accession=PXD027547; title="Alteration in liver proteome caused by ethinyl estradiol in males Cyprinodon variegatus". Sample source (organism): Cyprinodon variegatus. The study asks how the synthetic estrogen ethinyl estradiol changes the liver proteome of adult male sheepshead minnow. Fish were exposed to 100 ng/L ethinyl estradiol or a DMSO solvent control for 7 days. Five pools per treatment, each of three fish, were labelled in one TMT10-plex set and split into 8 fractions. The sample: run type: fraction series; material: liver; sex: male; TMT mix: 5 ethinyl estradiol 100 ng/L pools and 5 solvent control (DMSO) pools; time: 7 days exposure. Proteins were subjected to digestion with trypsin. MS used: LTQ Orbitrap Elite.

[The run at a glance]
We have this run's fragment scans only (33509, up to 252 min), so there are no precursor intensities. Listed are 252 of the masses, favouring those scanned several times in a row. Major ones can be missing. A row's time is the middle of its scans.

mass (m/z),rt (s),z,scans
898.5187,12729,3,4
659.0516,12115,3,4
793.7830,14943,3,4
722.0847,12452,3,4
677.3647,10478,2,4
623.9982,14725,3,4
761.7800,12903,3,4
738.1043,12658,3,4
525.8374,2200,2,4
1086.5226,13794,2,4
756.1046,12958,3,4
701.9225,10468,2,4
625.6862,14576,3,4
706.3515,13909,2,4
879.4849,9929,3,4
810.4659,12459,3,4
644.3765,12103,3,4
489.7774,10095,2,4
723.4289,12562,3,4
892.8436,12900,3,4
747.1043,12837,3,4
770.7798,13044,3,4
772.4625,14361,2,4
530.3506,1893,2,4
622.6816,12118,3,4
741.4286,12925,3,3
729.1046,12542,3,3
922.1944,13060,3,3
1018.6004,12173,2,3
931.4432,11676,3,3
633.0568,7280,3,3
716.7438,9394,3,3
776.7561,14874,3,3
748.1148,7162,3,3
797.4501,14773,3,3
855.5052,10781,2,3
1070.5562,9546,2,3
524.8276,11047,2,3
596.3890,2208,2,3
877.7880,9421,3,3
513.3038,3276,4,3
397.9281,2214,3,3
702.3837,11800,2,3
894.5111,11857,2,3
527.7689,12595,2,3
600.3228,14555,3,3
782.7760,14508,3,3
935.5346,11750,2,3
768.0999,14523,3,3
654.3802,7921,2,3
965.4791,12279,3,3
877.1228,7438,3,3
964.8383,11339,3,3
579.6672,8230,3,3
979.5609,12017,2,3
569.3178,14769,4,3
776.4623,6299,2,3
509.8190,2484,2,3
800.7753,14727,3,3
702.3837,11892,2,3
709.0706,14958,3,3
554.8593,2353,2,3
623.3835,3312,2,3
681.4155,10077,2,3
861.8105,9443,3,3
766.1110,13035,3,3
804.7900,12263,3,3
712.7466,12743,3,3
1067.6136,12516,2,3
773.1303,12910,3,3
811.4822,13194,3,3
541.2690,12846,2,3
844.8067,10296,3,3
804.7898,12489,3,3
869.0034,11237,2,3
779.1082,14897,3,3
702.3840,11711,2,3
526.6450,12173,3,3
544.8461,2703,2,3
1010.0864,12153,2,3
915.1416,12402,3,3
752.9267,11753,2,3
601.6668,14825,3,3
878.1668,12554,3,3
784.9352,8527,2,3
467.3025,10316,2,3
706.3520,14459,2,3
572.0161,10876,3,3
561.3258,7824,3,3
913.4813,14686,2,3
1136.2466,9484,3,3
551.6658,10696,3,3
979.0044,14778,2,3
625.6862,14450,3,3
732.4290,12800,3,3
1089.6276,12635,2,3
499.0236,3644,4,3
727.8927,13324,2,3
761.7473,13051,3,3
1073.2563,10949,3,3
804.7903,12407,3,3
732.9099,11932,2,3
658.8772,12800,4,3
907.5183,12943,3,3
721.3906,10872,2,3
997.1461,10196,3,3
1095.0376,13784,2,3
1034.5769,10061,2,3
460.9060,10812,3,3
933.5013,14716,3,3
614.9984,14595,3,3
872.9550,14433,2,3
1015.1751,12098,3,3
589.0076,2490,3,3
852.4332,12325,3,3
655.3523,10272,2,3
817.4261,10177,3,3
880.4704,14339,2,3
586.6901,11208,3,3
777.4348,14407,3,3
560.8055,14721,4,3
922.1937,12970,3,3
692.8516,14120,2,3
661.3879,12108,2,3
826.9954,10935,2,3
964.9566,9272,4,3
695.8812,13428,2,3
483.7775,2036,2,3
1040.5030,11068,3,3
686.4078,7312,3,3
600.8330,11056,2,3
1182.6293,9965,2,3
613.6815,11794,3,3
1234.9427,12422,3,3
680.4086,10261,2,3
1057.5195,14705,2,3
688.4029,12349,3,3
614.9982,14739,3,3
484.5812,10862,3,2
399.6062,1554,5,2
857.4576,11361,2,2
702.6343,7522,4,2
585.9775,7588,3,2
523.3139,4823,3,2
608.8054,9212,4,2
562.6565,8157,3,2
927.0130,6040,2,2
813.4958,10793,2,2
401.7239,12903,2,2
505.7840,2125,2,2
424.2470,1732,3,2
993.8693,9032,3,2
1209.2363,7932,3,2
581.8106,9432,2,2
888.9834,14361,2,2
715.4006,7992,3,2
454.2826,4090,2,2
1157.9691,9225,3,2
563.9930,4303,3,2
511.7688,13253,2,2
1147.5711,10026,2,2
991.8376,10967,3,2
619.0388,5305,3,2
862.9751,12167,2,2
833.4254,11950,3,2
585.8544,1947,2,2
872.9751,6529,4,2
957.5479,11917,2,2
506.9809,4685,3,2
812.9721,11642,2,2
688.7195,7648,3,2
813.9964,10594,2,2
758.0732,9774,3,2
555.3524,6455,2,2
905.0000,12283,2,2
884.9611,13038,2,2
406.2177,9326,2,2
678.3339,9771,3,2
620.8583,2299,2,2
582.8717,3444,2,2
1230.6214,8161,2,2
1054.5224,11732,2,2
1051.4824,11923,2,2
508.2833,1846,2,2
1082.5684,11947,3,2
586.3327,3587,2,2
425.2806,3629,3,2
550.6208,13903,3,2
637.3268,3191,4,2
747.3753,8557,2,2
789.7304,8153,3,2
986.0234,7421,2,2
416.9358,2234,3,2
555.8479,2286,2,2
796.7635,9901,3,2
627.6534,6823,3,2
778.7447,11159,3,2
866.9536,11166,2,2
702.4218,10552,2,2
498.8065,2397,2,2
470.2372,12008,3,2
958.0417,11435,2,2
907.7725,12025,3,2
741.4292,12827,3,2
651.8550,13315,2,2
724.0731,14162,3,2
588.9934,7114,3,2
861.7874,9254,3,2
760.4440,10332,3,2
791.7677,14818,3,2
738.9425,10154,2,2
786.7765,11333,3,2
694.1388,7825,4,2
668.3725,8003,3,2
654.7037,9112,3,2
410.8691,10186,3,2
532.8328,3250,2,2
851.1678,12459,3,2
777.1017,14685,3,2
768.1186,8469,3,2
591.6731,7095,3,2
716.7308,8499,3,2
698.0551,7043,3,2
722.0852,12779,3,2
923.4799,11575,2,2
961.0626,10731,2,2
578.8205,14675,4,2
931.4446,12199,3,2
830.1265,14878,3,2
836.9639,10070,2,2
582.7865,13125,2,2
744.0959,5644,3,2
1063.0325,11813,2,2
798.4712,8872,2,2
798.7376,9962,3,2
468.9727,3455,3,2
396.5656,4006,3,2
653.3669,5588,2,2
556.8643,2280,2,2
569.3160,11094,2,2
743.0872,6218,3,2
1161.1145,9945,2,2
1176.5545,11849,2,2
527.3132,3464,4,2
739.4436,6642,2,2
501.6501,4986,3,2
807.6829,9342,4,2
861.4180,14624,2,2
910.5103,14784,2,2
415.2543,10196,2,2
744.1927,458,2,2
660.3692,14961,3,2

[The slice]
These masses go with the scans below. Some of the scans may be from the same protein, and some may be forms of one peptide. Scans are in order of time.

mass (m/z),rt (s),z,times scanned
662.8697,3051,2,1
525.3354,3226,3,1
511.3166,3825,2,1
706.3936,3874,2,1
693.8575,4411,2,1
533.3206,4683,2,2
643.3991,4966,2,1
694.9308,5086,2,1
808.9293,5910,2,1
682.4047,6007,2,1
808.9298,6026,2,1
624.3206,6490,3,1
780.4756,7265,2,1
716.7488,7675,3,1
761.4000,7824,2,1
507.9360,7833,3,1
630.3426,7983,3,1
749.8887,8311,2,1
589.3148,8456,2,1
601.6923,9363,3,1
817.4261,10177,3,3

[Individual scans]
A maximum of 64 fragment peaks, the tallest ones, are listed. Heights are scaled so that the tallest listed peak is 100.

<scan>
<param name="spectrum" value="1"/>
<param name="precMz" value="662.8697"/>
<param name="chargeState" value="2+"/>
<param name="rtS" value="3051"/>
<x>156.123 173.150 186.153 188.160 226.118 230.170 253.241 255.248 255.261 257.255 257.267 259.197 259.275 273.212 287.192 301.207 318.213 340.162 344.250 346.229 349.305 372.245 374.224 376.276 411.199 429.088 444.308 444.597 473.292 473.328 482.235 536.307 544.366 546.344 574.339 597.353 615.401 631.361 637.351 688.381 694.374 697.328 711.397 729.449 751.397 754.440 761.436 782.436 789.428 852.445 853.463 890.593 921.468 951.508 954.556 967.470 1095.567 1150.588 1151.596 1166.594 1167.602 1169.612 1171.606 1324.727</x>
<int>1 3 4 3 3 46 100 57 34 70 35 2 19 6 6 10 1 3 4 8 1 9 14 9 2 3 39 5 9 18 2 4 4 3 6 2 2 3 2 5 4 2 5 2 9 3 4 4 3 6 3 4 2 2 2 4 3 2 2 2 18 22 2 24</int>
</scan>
Proposed peptides:
  (+229.16)-GSVTGGTC(+57.02)K(+229.16) | probable
Peaks accounted for: tag ion 230.170, a1 259.197, b1 287.192, a2 346.229, b2 374.224, y1 376.276, b3 473.292, y2 536.307, a4 546.344, b4 574.339, b5 631.361, y3 637.351, b6 688.381, y4 694.374, y5 751.397, a7 761.436, b7 789.428, y6 852.445, y7 951.508, prec 1324.727

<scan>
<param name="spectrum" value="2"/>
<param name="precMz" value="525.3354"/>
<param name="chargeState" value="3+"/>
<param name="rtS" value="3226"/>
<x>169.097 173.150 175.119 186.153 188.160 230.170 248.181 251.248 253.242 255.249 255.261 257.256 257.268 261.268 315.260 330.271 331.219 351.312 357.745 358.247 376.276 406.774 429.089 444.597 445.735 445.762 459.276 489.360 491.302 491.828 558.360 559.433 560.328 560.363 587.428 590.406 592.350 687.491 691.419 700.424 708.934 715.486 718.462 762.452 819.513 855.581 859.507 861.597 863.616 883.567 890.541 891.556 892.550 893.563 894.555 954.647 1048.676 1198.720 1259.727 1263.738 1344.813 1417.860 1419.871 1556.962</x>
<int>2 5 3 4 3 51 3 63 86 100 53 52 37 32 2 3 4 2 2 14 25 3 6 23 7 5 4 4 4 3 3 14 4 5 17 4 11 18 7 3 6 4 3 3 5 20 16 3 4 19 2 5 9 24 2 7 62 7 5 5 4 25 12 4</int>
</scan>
Proposed peptides:
  (+229.16)-K(+229.16)QPAVTDK(+229.16) | confident
Peaks accounted for: tag ion 230.170, b2++ 358.247, y1 376.276, b3++ 406.774, y2 491.302, b5++ 491.828, a1 559.433, b1 587.428, y3 592.350, a2 687.491, y4 691.419, b2 715.486, y5 762.452, y6 859.507, b7 1198.720

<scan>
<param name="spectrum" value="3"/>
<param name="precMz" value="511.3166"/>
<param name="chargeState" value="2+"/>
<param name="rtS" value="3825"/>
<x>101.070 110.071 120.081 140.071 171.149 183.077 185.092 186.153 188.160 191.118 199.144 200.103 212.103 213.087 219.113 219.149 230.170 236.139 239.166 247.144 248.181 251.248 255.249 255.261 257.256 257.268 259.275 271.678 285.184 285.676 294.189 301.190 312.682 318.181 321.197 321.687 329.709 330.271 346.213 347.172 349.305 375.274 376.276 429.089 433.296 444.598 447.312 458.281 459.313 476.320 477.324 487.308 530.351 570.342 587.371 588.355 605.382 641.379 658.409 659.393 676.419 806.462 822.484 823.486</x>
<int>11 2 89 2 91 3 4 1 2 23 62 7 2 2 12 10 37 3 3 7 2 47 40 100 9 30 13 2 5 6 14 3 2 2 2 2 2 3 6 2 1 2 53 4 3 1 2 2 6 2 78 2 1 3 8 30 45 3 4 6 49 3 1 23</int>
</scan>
Proposed peptides:
  VVFAQTK(+229.16) | confident
Peaks accounted for: immonium Q 101.070, immonium F 120.081, a2 171.149, internal-FA-CO 191.118, b2 199.144, internal-AQ 200.103, internal-FA 219.113, internal-VF-CO 219.149, tag ion 230.170, internal-VF 247.144, internal-VFA 318.181, y4-H2O++ 329.709, b3 346.213, internal-FAQ 347.172, y1 376.276, y2-H2O 459.313, y2 477.324, y3-H2O 587.371, y3-NH3 588.355, y3 605.382, y4-H2O 658.409, y4-NH3 659.393, y4 676.419, y5-NH3 806.462, y5 823.486

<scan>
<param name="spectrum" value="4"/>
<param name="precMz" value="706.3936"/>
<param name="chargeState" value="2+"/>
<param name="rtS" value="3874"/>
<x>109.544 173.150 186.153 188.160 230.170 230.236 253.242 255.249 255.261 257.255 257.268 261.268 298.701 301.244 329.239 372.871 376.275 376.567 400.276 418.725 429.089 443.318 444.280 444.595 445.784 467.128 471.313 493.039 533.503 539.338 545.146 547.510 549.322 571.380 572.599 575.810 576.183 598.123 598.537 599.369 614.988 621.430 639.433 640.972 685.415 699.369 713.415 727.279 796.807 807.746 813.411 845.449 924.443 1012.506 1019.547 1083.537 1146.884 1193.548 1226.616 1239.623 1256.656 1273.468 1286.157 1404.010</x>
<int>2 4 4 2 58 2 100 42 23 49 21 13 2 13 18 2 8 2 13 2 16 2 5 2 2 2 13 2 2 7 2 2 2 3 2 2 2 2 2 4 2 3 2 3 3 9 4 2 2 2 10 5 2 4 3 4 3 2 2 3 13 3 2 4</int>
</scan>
Proposed peptides:
  (+229.16)-VAAQNC(+57.02)YK(+229.16) | confident
Peaks accounted for: tag ion 230.170, a1 301.244, b1 329.239, y1 376.275, b2 400.276, a3 443.318, b3 471.313, y2 539.338, a4 571.380, b4 599.369, a5 685.415, y3 699.369, b5 713.415, y4 813.411, y5-NH3 924.443, y6 1012.506, y7 1083.537

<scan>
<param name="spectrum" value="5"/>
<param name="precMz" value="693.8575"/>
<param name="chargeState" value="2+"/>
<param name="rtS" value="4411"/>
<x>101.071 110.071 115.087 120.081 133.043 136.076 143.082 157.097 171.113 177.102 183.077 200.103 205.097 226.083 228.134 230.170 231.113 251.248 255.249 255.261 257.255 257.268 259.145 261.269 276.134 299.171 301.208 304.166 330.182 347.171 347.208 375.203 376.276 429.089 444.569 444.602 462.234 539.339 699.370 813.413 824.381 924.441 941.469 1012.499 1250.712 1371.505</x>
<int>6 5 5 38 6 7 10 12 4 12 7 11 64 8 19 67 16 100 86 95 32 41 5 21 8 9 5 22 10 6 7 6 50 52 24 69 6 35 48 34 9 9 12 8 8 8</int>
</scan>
Against scan 4, this peptide measures about 25.07 Da lighter. Shared peaks include that scan's y1, y2, y3, y4 and y6. Moved by the same mass: that scan's b1 to 304.166 (b3 here), b2 to 375.203 (b4 here).
Proposed peptides:
  FGVAAQNC(+57.02)YK(+229.16) | confident
Peaks accounted for: immonium Q 101.071, immonium F 120.081, immonium C(cam) 133.043, immonium Y 136.076, a2 177.102, b2 205.097, internal-GVA 228.134, tag ion 230.170, internal-GVAA 299.171, b3 304.166, a4 347.208, b4 375.203, y1 376.276, y2 539.339, y3 699.370, y4 813.413, y5-NH3 924.441, y5 941.469, y6 1012.499

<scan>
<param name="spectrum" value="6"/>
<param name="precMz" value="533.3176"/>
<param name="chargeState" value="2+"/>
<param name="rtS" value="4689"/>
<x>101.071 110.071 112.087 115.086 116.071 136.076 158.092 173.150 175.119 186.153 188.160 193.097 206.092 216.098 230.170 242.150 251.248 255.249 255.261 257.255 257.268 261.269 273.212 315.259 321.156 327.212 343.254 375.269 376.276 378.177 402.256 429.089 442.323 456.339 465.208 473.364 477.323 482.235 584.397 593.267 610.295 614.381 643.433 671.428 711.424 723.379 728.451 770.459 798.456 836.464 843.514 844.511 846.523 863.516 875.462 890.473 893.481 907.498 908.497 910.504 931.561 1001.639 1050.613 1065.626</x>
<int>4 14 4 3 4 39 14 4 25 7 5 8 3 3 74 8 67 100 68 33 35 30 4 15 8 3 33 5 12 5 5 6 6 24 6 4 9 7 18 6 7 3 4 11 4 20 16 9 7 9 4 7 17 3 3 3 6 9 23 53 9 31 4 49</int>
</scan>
Proposed peptides:
  (+229.16)-LLQSGYR | confident
Peaks accounted for: immonium Q 101.071, immonium R-NH3 112.087, immonium Y 136.076, y1-NH3 158.092, y1 175.119, tag ion 230.170, a1 315.259, y2-NH3 321.156, b1 343.254, y3-NH3 378.177, b2 456.339, y4-NH3 465.208, y4 482.235, b3 584.397, y5-NH3 593.267, y5 610.295, a4 643.433, b4 671.428, b5-NH3 711.424, y6 723.379, b5 728.451, prec 1065.626

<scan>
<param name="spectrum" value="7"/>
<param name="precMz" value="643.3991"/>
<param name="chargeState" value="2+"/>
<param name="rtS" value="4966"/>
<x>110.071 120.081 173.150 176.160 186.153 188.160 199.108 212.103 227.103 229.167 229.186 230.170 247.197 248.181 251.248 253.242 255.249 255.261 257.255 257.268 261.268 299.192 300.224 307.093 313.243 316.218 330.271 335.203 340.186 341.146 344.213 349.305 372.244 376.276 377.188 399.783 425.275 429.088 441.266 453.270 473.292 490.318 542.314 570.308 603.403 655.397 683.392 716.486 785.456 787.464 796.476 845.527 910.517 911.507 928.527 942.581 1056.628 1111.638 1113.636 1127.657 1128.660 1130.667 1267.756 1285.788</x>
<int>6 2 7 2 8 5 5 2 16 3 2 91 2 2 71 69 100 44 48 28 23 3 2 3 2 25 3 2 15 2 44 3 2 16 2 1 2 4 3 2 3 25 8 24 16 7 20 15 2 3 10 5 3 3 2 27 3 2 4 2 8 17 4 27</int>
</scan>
Proposed peptides:
  (+229.16)-NPELINK(+229.16) | confident
Peaks accounted for: tag ion 230.170, a1 316.218, internal-PEL 340.186, b1 344.213, y1 376.276, b2 441.266, internal-PELI 453.270, y2-NH3 473.292, y2 490.318, a3 542.314, b3 570.308, y3 603.403, a4 655.397, b4 683.392, y4 716.486, b5 796.476, y5 845.527, b6 910.517, y6 942.581, prec 1285.788

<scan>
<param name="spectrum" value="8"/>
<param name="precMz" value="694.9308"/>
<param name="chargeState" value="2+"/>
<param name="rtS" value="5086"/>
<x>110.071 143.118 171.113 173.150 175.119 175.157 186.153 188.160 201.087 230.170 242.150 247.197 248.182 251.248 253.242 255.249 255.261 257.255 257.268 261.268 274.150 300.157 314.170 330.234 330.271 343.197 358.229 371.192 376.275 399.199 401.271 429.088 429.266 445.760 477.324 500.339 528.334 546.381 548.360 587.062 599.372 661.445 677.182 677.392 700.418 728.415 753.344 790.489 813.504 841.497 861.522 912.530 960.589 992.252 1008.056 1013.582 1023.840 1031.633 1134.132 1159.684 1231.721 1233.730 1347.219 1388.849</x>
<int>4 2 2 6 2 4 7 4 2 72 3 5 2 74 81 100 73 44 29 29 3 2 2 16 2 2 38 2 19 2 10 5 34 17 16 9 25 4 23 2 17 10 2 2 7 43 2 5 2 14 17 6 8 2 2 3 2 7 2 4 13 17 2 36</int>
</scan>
Proposed peptides:
  (+229.16)-QAVAEIATK(+229.16) | confident
Peaks accounted for: tag ion 230.170, internal-AVA 242.150, internal-VAE 300.157, internal-AEI 314.170, a1 330.234, b1 358.229, internal-AVAE 371.192, y1 376.275, a2 401.271, b2 429.266, y2 477.324, a3 500.339, b3 528.334, y3 548.360, b4 599.372, y4 661.445, a5 700.418, b5 728.415, y5 790.489, a6 813.504, b6 841.497, y6 861.522, b7 912.530, y7 960.589, b8 1013.582, y8 1031.633, prec 1388.849

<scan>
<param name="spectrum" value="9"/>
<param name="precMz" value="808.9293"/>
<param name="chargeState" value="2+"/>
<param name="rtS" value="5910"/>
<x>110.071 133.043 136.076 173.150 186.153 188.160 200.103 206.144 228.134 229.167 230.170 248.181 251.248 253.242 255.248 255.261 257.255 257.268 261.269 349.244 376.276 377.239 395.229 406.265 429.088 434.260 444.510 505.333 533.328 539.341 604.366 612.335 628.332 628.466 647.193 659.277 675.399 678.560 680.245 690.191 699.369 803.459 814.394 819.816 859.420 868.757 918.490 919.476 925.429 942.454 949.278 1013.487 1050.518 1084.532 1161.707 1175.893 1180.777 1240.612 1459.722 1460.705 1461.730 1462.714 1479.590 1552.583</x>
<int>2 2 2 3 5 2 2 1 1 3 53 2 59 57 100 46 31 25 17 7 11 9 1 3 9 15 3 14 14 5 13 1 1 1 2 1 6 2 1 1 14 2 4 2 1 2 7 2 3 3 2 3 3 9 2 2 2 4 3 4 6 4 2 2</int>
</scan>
Compared with scan 5, the neutral mass is about 230.14 Da heavier. The peaks in common include that scan's y1, y2 and y3.
Proposed peptides:
  (+229.16)-FGVAAQN(+0.98)C(+57.02)YK(+229.16) | confident
Peaks accounted for: immonium C(cam) 133.043, immonium Y 136.076, internal-GVA 228.134, tag ion 230.170, a1 349.244, y1 376.276, b1 377.239, a2 406.265, b2 434.260, a3 505.333, b3 533.328, y2 539.341, b4 604.366, b5 675.399, y3 699.369, b6 803.459, y4 814.394, b7 918.490, y5-NH3 925.429, y5 942.454, y6 1013.487, y7 1084.532, y9 1240.612

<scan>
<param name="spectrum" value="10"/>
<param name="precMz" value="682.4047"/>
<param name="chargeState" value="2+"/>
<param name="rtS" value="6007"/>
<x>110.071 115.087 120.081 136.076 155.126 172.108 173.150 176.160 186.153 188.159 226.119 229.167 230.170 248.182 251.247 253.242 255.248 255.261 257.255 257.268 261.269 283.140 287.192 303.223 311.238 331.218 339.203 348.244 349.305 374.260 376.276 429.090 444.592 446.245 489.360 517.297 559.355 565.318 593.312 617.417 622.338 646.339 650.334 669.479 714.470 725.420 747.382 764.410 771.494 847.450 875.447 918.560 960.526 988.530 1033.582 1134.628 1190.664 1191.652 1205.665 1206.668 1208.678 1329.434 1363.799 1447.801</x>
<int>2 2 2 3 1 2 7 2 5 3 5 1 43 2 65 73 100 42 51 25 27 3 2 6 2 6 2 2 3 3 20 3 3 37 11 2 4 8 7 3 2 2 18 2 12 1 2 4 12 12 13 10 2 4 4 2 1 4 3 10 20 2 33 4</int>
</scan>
Proposed peptides:
  (+229.16)-TDFGPQLK(+229.16) | confident
Peaks accounted for: immonium F 120.081, tag ion 230.170, internal-GPQ 283.140, a1 303.223, b1 331.218, internal-PQL 339.203, y1 376.276, b2 446.245, y2 489.360, y7++ 517.297, a3 565.318, b3 593.312, y3 617.417, a4 622.338, b4 650.334, y4 714.470, b5 747.382, y5 771.494, a6 847.450, b6 875.447, y6 918.560, b7 988.530, y7 1033.582, prec 1363.799

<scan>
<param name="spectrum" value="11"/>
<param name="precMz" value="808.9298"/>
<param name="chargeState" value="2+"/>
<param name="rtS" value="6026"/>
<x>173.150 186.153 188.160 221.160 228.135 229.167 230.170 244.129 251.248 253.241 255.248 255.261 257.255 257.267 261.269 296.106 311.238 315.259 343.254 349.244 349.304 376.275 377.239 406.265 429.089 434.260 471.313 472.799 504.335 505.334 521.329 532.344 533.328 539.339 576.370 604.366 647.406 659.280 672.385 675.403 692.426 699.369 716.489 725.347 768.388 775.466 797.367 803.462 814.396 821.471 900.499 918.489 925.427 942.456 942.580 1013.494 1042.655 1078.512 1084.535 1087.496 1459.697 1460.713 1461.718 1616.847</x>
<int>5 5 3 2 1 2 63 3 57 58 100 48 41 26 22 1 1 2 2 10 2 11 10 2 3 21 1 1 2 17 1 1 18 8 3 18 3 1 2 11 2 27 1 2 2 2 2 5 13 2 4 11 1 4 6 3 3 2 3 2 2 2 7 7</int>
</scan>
Same precursor as scan 9, but 2 min later. Shared peaks include that scan's b7, y1, y2, y3, y4, y5, y6 and y7.
Proposed peptides:
  (+229.16)-FGVAAQN(+0.98)C(+57.02)YK(+229.16) | confident
Peaks accounted for: internal-GVA 228.135, tag ion 230.170, a1 349.244, y1 376.275, b1 377.239, a2 406.265, b2 434.260, a3 505.334, y2-H2O 521.329, b3 533.328, y2 539.339, a4 576.370, b4 604.366, a5 647.406, b5 675.403, y3 699.369, a6 775.466, y4-NH3 797.367, b6 803.462, y4 814.396, b7 918.489, y5-NH3 925.427, y5 942.456, y6 1013.494, b8 1078.512, y7 1084.535, prec 1616.847

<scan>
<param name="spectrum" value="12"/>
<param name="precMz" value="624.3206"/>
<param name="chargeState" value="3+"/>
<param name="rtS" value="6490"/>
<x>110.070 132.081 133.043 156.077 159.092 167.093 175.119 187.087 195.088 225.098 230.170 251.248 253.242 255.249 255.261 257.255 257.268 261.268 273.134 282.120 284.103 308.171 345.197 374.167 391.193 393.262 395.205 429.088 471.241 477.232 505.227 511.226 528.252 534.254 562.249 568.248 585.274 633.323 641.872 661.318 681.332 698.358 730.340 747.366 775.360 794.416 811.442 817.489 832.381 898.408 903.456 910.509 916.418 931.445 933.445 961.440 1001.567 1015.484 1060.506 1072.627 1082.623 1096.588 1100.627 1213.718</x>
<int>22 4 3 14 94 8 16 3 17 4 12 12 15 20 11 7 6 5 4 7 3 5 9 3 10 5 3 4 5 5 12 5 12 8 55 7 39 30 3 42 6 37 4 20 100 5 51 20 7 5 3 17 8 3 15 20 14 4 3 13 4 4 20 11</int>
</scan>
Proposed peptides:
  (+229.16)-DC(+57.02)GVNWVILGHSER | confident
Peaks accounted for: immonium H 110.070, immonium C(cam) 133.043, immonium W 159.092, internal-GH-CO 167.093, y1 175.119, internal-GH 195.088, internal-HS 225.098, tag ion 230.170, internal-GHS 282.120, internal-LGH 308.171, b1 345.197, y3-NH3 374.167, y3 391.193, internal-LGHS 395.205, a2 477.232, b2 505.227, y4-NH3 511.226, y4 528.252, a3 534.254, b3 562.249, y5-NH3 568.248, y5 585.274, a4 633.323, b4 661.318, y6-NH3 681.332, y6 698.358, a5 747.366, b5 775.360, y7-NH3 794.416, y7 811.442, y8 910.509, a6 933.445, b6 961.440, b7 1060.506, y9 1096.588

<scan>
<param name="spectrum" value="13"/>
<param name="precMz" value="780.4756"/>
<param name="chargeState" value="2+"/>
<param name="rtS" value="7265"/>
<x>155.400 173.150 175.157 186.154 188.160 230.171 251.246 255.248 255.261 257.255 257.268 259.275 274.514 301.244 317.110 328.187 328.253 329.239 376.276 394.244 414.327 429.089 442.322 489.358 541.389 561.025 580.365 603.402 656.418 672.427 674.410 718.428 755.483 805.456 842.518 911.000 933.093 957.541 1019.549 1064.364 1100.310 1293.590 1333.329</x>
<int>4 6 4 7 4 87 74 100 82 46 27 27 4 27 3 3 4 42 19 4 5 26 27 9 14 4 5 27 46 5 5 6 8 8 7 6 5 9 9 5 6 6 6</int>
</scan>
Proposed peptides:
  (+229.16)-VLVDVSN(+0.98)NLK(+229.16) | confident
Peaks accounted for: tag ion 230.171, a1 301.244, internal-SN(+0.98)N 317.110, internal-LVD 328.187, b1 329.239, y1 376.276, a2 414.327, b2 442.322, y2 489.358, b3 541.389, y3 603.402, b4 656.418, y4 718.428, b5 755.483, y5 805.456, b6 842.518, b7 957.541, y7 1019.549

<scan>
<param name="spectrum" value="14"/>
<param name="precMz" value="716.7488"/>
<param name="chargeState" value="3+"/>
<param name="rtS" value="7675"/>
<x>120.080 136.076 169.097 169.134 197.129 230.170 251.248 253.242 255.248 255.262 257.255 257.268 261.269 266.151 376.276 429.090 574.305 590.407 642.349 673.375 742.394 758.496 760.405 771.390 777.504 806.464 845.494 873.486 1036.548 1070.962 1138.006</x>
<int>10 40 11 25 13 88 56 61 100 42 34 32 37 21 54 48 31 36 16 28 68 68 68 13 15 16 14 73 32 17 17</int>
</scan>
Proposed peptides:
  (+229.16)-QESVSLYPVSAPATLK(+229.16) | confident
Peaks accounted for: immonium Y 136.076, internal-AP 169.097, internal-PV-CO 169.134, internal-PV 197.129, tag ion 230.170, y1 376.276, b3 574.305, y3 590.407, b4 673.375, b5-H2O 742.394, y5 758.496, b5 760.405, a6 845.494, b6 873.486, b7 1036.548

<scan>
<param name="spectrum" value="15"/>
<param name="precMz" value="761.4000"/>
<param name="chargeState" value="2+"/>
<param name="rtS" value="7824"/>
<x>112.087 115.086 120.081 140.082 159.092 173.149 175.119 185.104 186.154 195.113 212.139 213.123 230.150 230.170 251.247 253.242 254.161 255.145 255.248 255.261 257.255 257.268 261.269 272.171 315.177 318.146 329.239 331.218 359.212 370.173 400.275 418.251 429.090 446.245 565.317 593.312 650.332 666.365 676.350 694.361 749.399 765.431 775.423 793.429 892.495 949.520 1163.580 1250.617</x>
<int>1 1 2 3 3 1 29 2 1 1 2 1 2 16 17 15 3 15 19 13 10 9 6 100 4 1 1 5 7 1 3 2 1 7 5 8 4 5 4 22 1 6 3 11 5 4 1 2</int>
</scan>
Proposed peptides:
  (+229.16)-ESFTVVGWDPR | confident
Peaks accounted for: immonium R-NH3 112.087, immonium F 120.081, immonium W 159.092, y1 175.119, tag ion 230.170, y2-H2O 254.161, y2-NH3 255.145, y2 272.171, a1 331.218, b1 359.212, y3-NH3 370.173, a2 418.251, b2 446.245, a3 565.317, b3 593.312, a4 666.365, b4-H2O 676.350, b4 694.361, a5 765.431, b5-H2O 775.423, b5 793.429, b6 892.495, b7 949.520, y10 1163.580, b9 1250.617

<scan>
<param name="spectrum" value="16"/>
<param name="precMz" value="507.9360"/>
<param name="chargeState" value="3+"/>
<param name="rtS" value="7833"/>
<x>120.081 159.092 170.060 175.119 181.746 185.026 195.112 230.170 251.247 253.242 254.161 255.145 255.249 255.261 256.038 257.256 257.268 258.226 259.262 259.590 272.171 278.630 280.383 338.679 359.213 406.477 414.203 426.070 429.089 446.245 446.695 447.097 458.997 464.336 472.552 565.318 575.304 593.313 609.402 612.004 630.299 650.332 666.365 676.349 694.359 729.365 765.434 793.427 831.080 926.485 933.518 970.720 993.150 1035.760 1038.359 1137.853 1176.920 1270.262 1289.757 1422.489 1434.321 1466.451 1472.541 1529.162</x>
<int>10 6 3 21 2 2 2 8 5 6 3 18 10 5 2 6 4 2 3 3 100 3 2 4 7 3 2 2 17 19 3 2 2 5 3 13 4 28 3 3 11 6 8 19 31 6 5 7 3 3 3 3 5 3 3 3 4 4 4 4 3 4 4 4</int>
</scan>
The same neutral mass as scan 15, at another charge and at about the same time. Shared peaks include scan 15's b1, b2, b3, b4, b5, y1 and y2.
Proposed peptides:
  (+229.16)-ESFTVVGWDPR | confident
Peaks accounted for: immonium F 120.081, immonium W 159.092, y1 175.119, tag ion 230.170, y2-H2O 254.161, y2-NH3 255.145, y2 272.171, y4-NH3++ 278.630, b1 359.213, b2 446.245, a3 565.318, b3-H2O 575.304, b3 593.313, y5 630.299, a4 666.365, b4-H2O 676.349, b4 694.359, y6 729.365, a5 765.434, b5 793.427

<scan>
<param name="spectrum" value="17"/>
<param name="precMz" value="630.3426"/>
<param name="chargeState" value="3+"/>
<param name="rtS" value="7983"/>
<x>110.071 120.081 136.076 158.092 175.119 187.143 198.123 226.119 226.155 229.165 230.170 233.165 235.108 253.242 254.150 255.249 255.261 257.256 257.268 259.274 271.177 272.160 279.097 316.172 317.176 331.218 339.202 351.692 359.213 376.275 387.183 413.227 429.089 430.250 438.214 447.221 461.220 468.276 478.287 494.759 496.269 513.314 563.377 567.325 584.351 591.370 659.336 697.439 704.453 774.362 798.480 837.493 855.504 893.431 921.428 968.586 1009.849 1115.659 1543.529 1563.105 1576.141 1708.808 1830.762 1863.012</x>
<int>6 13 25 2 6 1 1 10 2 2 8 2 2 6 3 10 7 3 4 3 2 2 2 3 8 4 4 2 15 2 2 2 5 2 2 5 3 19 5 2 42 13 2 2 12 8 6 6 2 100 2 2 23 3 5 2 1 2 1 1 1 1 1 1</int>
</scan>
Proposed peptides:
  (+229.16)-EHYDFLGTLAPQLR | confident
Peaks accounted for: immonium H 110.071, immonium F 120.081, immonium Y 136.076, y1-NH3 158.092, y1 175.119, internal-PQ-CO 198.123, internal-PQ 226.119, tag ion 230.170, internal-LGT-H2O 254.150, y2-NH3 271.177, internal-LGT 272.160, internal-YD 279.097, a1 331.218, internal-PQL 339.202, b1 359.213, b5++ 461.220, a2 468.276, b2 496.269, y4 513.314, y5-NH3 567.325, y5 584.351, b3 659.336, y6 697.439, b4 774.362, y7 798.480, y8-H2O 837.493, y8 855.504, a5 893.431, b5 921.428, y9 968.586, y10 1115.659

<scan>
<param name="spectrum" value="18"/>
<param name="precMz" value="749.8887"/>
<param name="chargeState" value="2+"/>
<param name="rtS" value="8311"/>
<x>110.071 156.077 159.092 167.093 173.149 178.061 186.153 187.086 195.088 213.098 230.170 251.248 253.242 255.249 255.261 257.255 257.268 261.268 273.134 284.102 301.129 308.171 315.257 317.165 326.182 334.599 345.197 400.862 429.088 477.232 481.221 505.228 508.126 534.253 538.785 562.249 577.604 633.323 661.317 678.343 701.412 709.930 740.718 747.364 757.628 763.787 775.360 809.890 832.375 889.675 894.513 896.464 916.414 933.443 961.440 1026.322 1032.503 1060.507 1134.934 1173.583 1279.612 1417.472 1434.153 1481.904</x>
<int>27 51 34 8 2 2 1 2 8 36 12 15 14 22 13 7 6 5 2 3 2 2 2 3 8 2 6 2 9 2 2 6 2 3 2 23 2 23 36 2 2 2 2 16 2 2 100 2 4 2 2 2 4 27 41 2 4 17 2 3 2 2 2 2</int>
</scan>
Compared with scan 12, this peptide measures about 372.18 Da lighter. Recurring here: scan 12's b1, b2, b3, b4, b5, b6 and b7. Moved by the same mass: scan 12's y4 to 156.077 (y1 here), y5 to 213.098 (y2 here), y6 to 326.182 (y3 here).
Proposed peptides:
  (+229.16)-DC(+57.02)GVNWVILGH | confident
Peaks accounted for: immonium H 110.071, y1 156.077, immonium W 159.092, y2-H2O 195.088, y2 213.098, tag ion 230.170, internal-NW-CO 273.134, internal-NW 301.129, y3-H2O 308.171, y3 326.182, b1 345.197, a2 477.232, b2 505.228, a3 534.253, b3 562.249, a4 633.323, b4 661.317, a5 747.364, b5 775.360, a6 933.443, b6 961.440, b7 1060.507, b8 1173.583

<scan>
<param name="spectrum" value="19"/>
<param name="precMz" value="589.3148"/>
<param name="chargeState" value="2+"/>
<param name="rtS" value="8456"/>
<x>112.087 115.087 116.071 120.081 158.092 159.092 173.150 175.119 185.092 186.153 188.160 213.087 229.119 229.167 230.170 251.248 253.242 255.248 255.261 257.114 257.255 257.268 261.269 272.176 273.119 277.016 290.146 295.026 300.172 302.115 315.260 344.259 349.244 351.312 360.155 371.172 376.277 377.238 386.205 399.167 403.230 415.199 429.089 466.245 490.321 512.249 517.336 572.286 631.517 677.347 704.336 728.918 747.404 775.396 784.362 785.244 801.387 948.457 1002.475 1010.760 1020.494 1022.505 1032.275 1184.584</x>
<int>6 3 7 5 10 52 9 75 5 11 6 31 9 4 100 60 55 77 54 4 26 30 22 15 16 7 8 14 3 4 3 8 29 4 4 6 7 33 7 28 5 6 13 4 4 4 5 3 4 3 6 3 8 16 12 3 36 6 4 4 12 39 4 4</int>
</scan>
Proposed peptides:
  (+229.16)-FPDWLDR | probable
Peaks accounted for: immonium R-NH3 112.087, immonium F 120.081, y1-NH3 158.092, immonium W 159.092, y1 175.119, tag ion 230.170, y2-NH3 273.119, y2 290.146, a1 349.244, b1 377.238, y3-NH3 386.205, internal-PDW 399.167, y3 403.230, internal-DWL 415.199, internal-PDWL 512.249, y4-NH3 572.286, y5 704.336, a4 747.404, b4 775.396, y6-NH3 784.362, y6 801.387

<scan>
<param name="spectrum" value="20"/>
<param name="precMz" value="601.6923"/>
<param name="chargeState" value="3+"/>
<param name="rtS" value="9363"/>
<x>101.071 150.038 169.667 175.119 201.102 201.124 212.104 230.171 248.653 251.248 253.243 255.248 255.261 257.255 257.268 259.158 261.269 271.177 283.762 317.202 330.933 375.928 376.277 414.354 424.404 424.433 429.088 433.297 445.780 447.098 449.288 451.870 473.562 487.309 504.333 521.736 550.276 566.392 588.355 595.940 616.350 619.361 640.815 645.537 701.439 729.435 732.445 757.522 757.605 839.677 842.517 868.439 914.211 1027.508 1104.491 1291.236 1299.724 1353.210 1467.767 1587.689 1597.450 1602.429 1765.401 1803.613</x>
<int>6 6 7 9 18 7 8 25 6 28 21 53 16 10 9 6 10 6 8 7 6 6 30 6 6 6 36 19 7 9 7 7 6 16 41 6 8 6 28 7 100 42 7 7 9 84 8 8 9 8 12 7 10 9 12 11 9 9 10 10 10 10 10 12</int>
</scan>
Proposed peptides:
  (+229.16)-SLGELIQTLN(+0.98)AGK(+229.16) | confident
Peaks accounted for: immonium Q 101.071, tag ion 230.171, b1 317.202, y1 376.277, y2 433.297, b3 487.309, y3 504.333, a4 588.355, b4 616.350, y4 619.361, a5 701.439, b5 729.435, y5 732.445, b6 842.517, b10 1299.724

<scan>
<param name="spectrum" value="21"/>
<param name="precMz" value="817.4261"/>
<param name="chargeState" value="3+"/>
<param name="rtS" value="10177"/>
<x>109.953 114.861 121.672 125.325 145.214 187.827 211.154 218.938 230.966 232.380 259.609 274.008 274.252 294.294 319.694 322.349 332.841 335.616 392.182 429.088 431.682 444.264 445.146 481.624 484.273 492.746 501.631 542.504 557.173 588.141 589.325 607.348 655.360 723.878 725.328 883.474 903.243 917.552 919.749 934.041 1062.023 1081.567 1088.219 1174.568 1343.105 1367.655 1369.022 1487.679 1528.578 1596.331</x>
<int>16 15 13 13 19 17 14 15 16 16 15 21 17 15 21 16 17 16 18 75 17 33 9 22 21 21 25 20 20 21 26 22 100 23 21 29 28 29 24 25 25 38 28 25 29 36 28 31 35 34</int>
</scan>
Proposed peptides:
  (+229.16)-VDPNVEVVC(+57.02)GAPSIYLDFAR | possible
Peaks accounted for: b2 444.264, b4 655.360, b6 883.474, y9 1081.567

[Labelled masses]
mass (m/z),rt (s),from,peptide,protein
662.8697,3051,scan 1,(+229.16)-GSVTGGTC(+57.02)K(+229.16),Triosephosphate isomerase (A0A3Q2DJX4)
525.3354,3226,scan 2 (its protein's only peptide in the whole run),(+229.16)-K(+229.16)QPAVTDK(+229.16),ATP synthase membrane subunit k (A0A3Q2EDB8) (rests on one peptide)
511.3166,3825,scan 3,VVFAQTK(+229.16),Triosephosphate isomerase (A0A3Q2DJX4)
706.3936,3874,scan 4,(+229.16)-VAAQNC(+57.02)YK(+229.16),Triosephosphate isomerase (A0A3Q2DJX4)
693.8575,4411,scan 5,FGVAAQNC(+57.02)YK(+229.16),Triosephosphate isomerase (A0A3Q2DJX4)
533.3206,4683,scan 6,(+229.16)-LLQSGYR,STEAP family member 4 (A0A3Q2FQP2)
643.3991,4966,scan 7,(+229.16)-NPELINK(+229.16),BPHL
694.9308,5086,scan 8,(+229.16)-QAVAEIATK(+229.16),STEAP family member 4 (A0A3Q2FQP2)
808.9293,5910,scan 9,(+229.16)-FGVAAQN(+0.98)C(+57.02)YK(+229.16),Triosephosphate isomerase (A0A3Q2DJX4)
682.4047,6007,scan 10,(+229.16)-TDFGPQLK(+229.16),BPHL
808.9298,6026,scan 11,(+229.16)-FGVAAQN(+0.98)C(+57.02)YK(+229.16),Triosephosphate isomerase (A0A3Q2DJX4)
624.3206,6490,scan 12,(+229.16)-DC(+57.02)GVNWVILGHSER,Triosephosphate isomerase (A0A3Q2DJX4)
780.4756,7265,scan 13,(+229.16)-VLVDVSN(+0.98)NLK(+229.16),STEAP family member 4 (A0A3Q2FQP2)
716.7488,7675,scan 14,(+229.16)-QESVSLYPVSAPATLK(+229.16),STEAP family member 4 (A0A3Q2FQP2)
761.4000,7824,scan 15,(+229.16)-ESFTVVGWDPR,BPHL
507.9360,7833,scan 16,(+229.16)-ESFTVVGWDPR,BPHL
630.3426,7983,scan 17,(+229.16)-EHYDFLGTLAPQLR,STEAP family member 4 (A0A3Q2FQP2)
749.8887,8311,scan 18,(+229.16)-DC(+57.02)GVNWVILGH,Triosephosphate isomerase (A0A3Q2DJX4)
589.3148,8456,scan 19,(+229.16)-FPDWLDR,STEAP family member 4 (A0A3Q2FQP2)
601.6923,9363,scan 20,(+229.16)-SLGELIQTLN(+0.98)AGK(+229.16),Triosephosphate isomerase (A0A3Q2DJX4)
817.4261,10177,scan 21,(+229.16)-VDPNVEVVC(+57.02)GAPSIYLDFAR (uncertain),"Triosephosphate isomerase (A0A3Q2DJX4), if the peptide is right"

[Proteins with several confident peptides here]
- Scans 1, 3, 4, 5, 9, 11, 12, 18 and 20: 7 peptides of Triosephosphate isomerase (A0A3Q2DJX4). These scans cover residues 19-31, 58-67, 84-97, 141-147 and 209-217 of its 247 residues. Scan 21 may belong here too.
- Scans 6, 8, 13, 14, 17 and 19: 6 peptides of STEAP family member 4 (A0A3Q2FQP2). These scans cover residues 7-22, 42-48, 88-101, 104-113, 168-176 and 283-289 of its 472 residues.
- Scans 7, 10, 15 and 16: 3 peptides of Biphenyl hydrolase like (BPHL, A0A3Q2G0Q8). These scans cover residues 67-74, 79-89 and 144-150 of its 284 residues.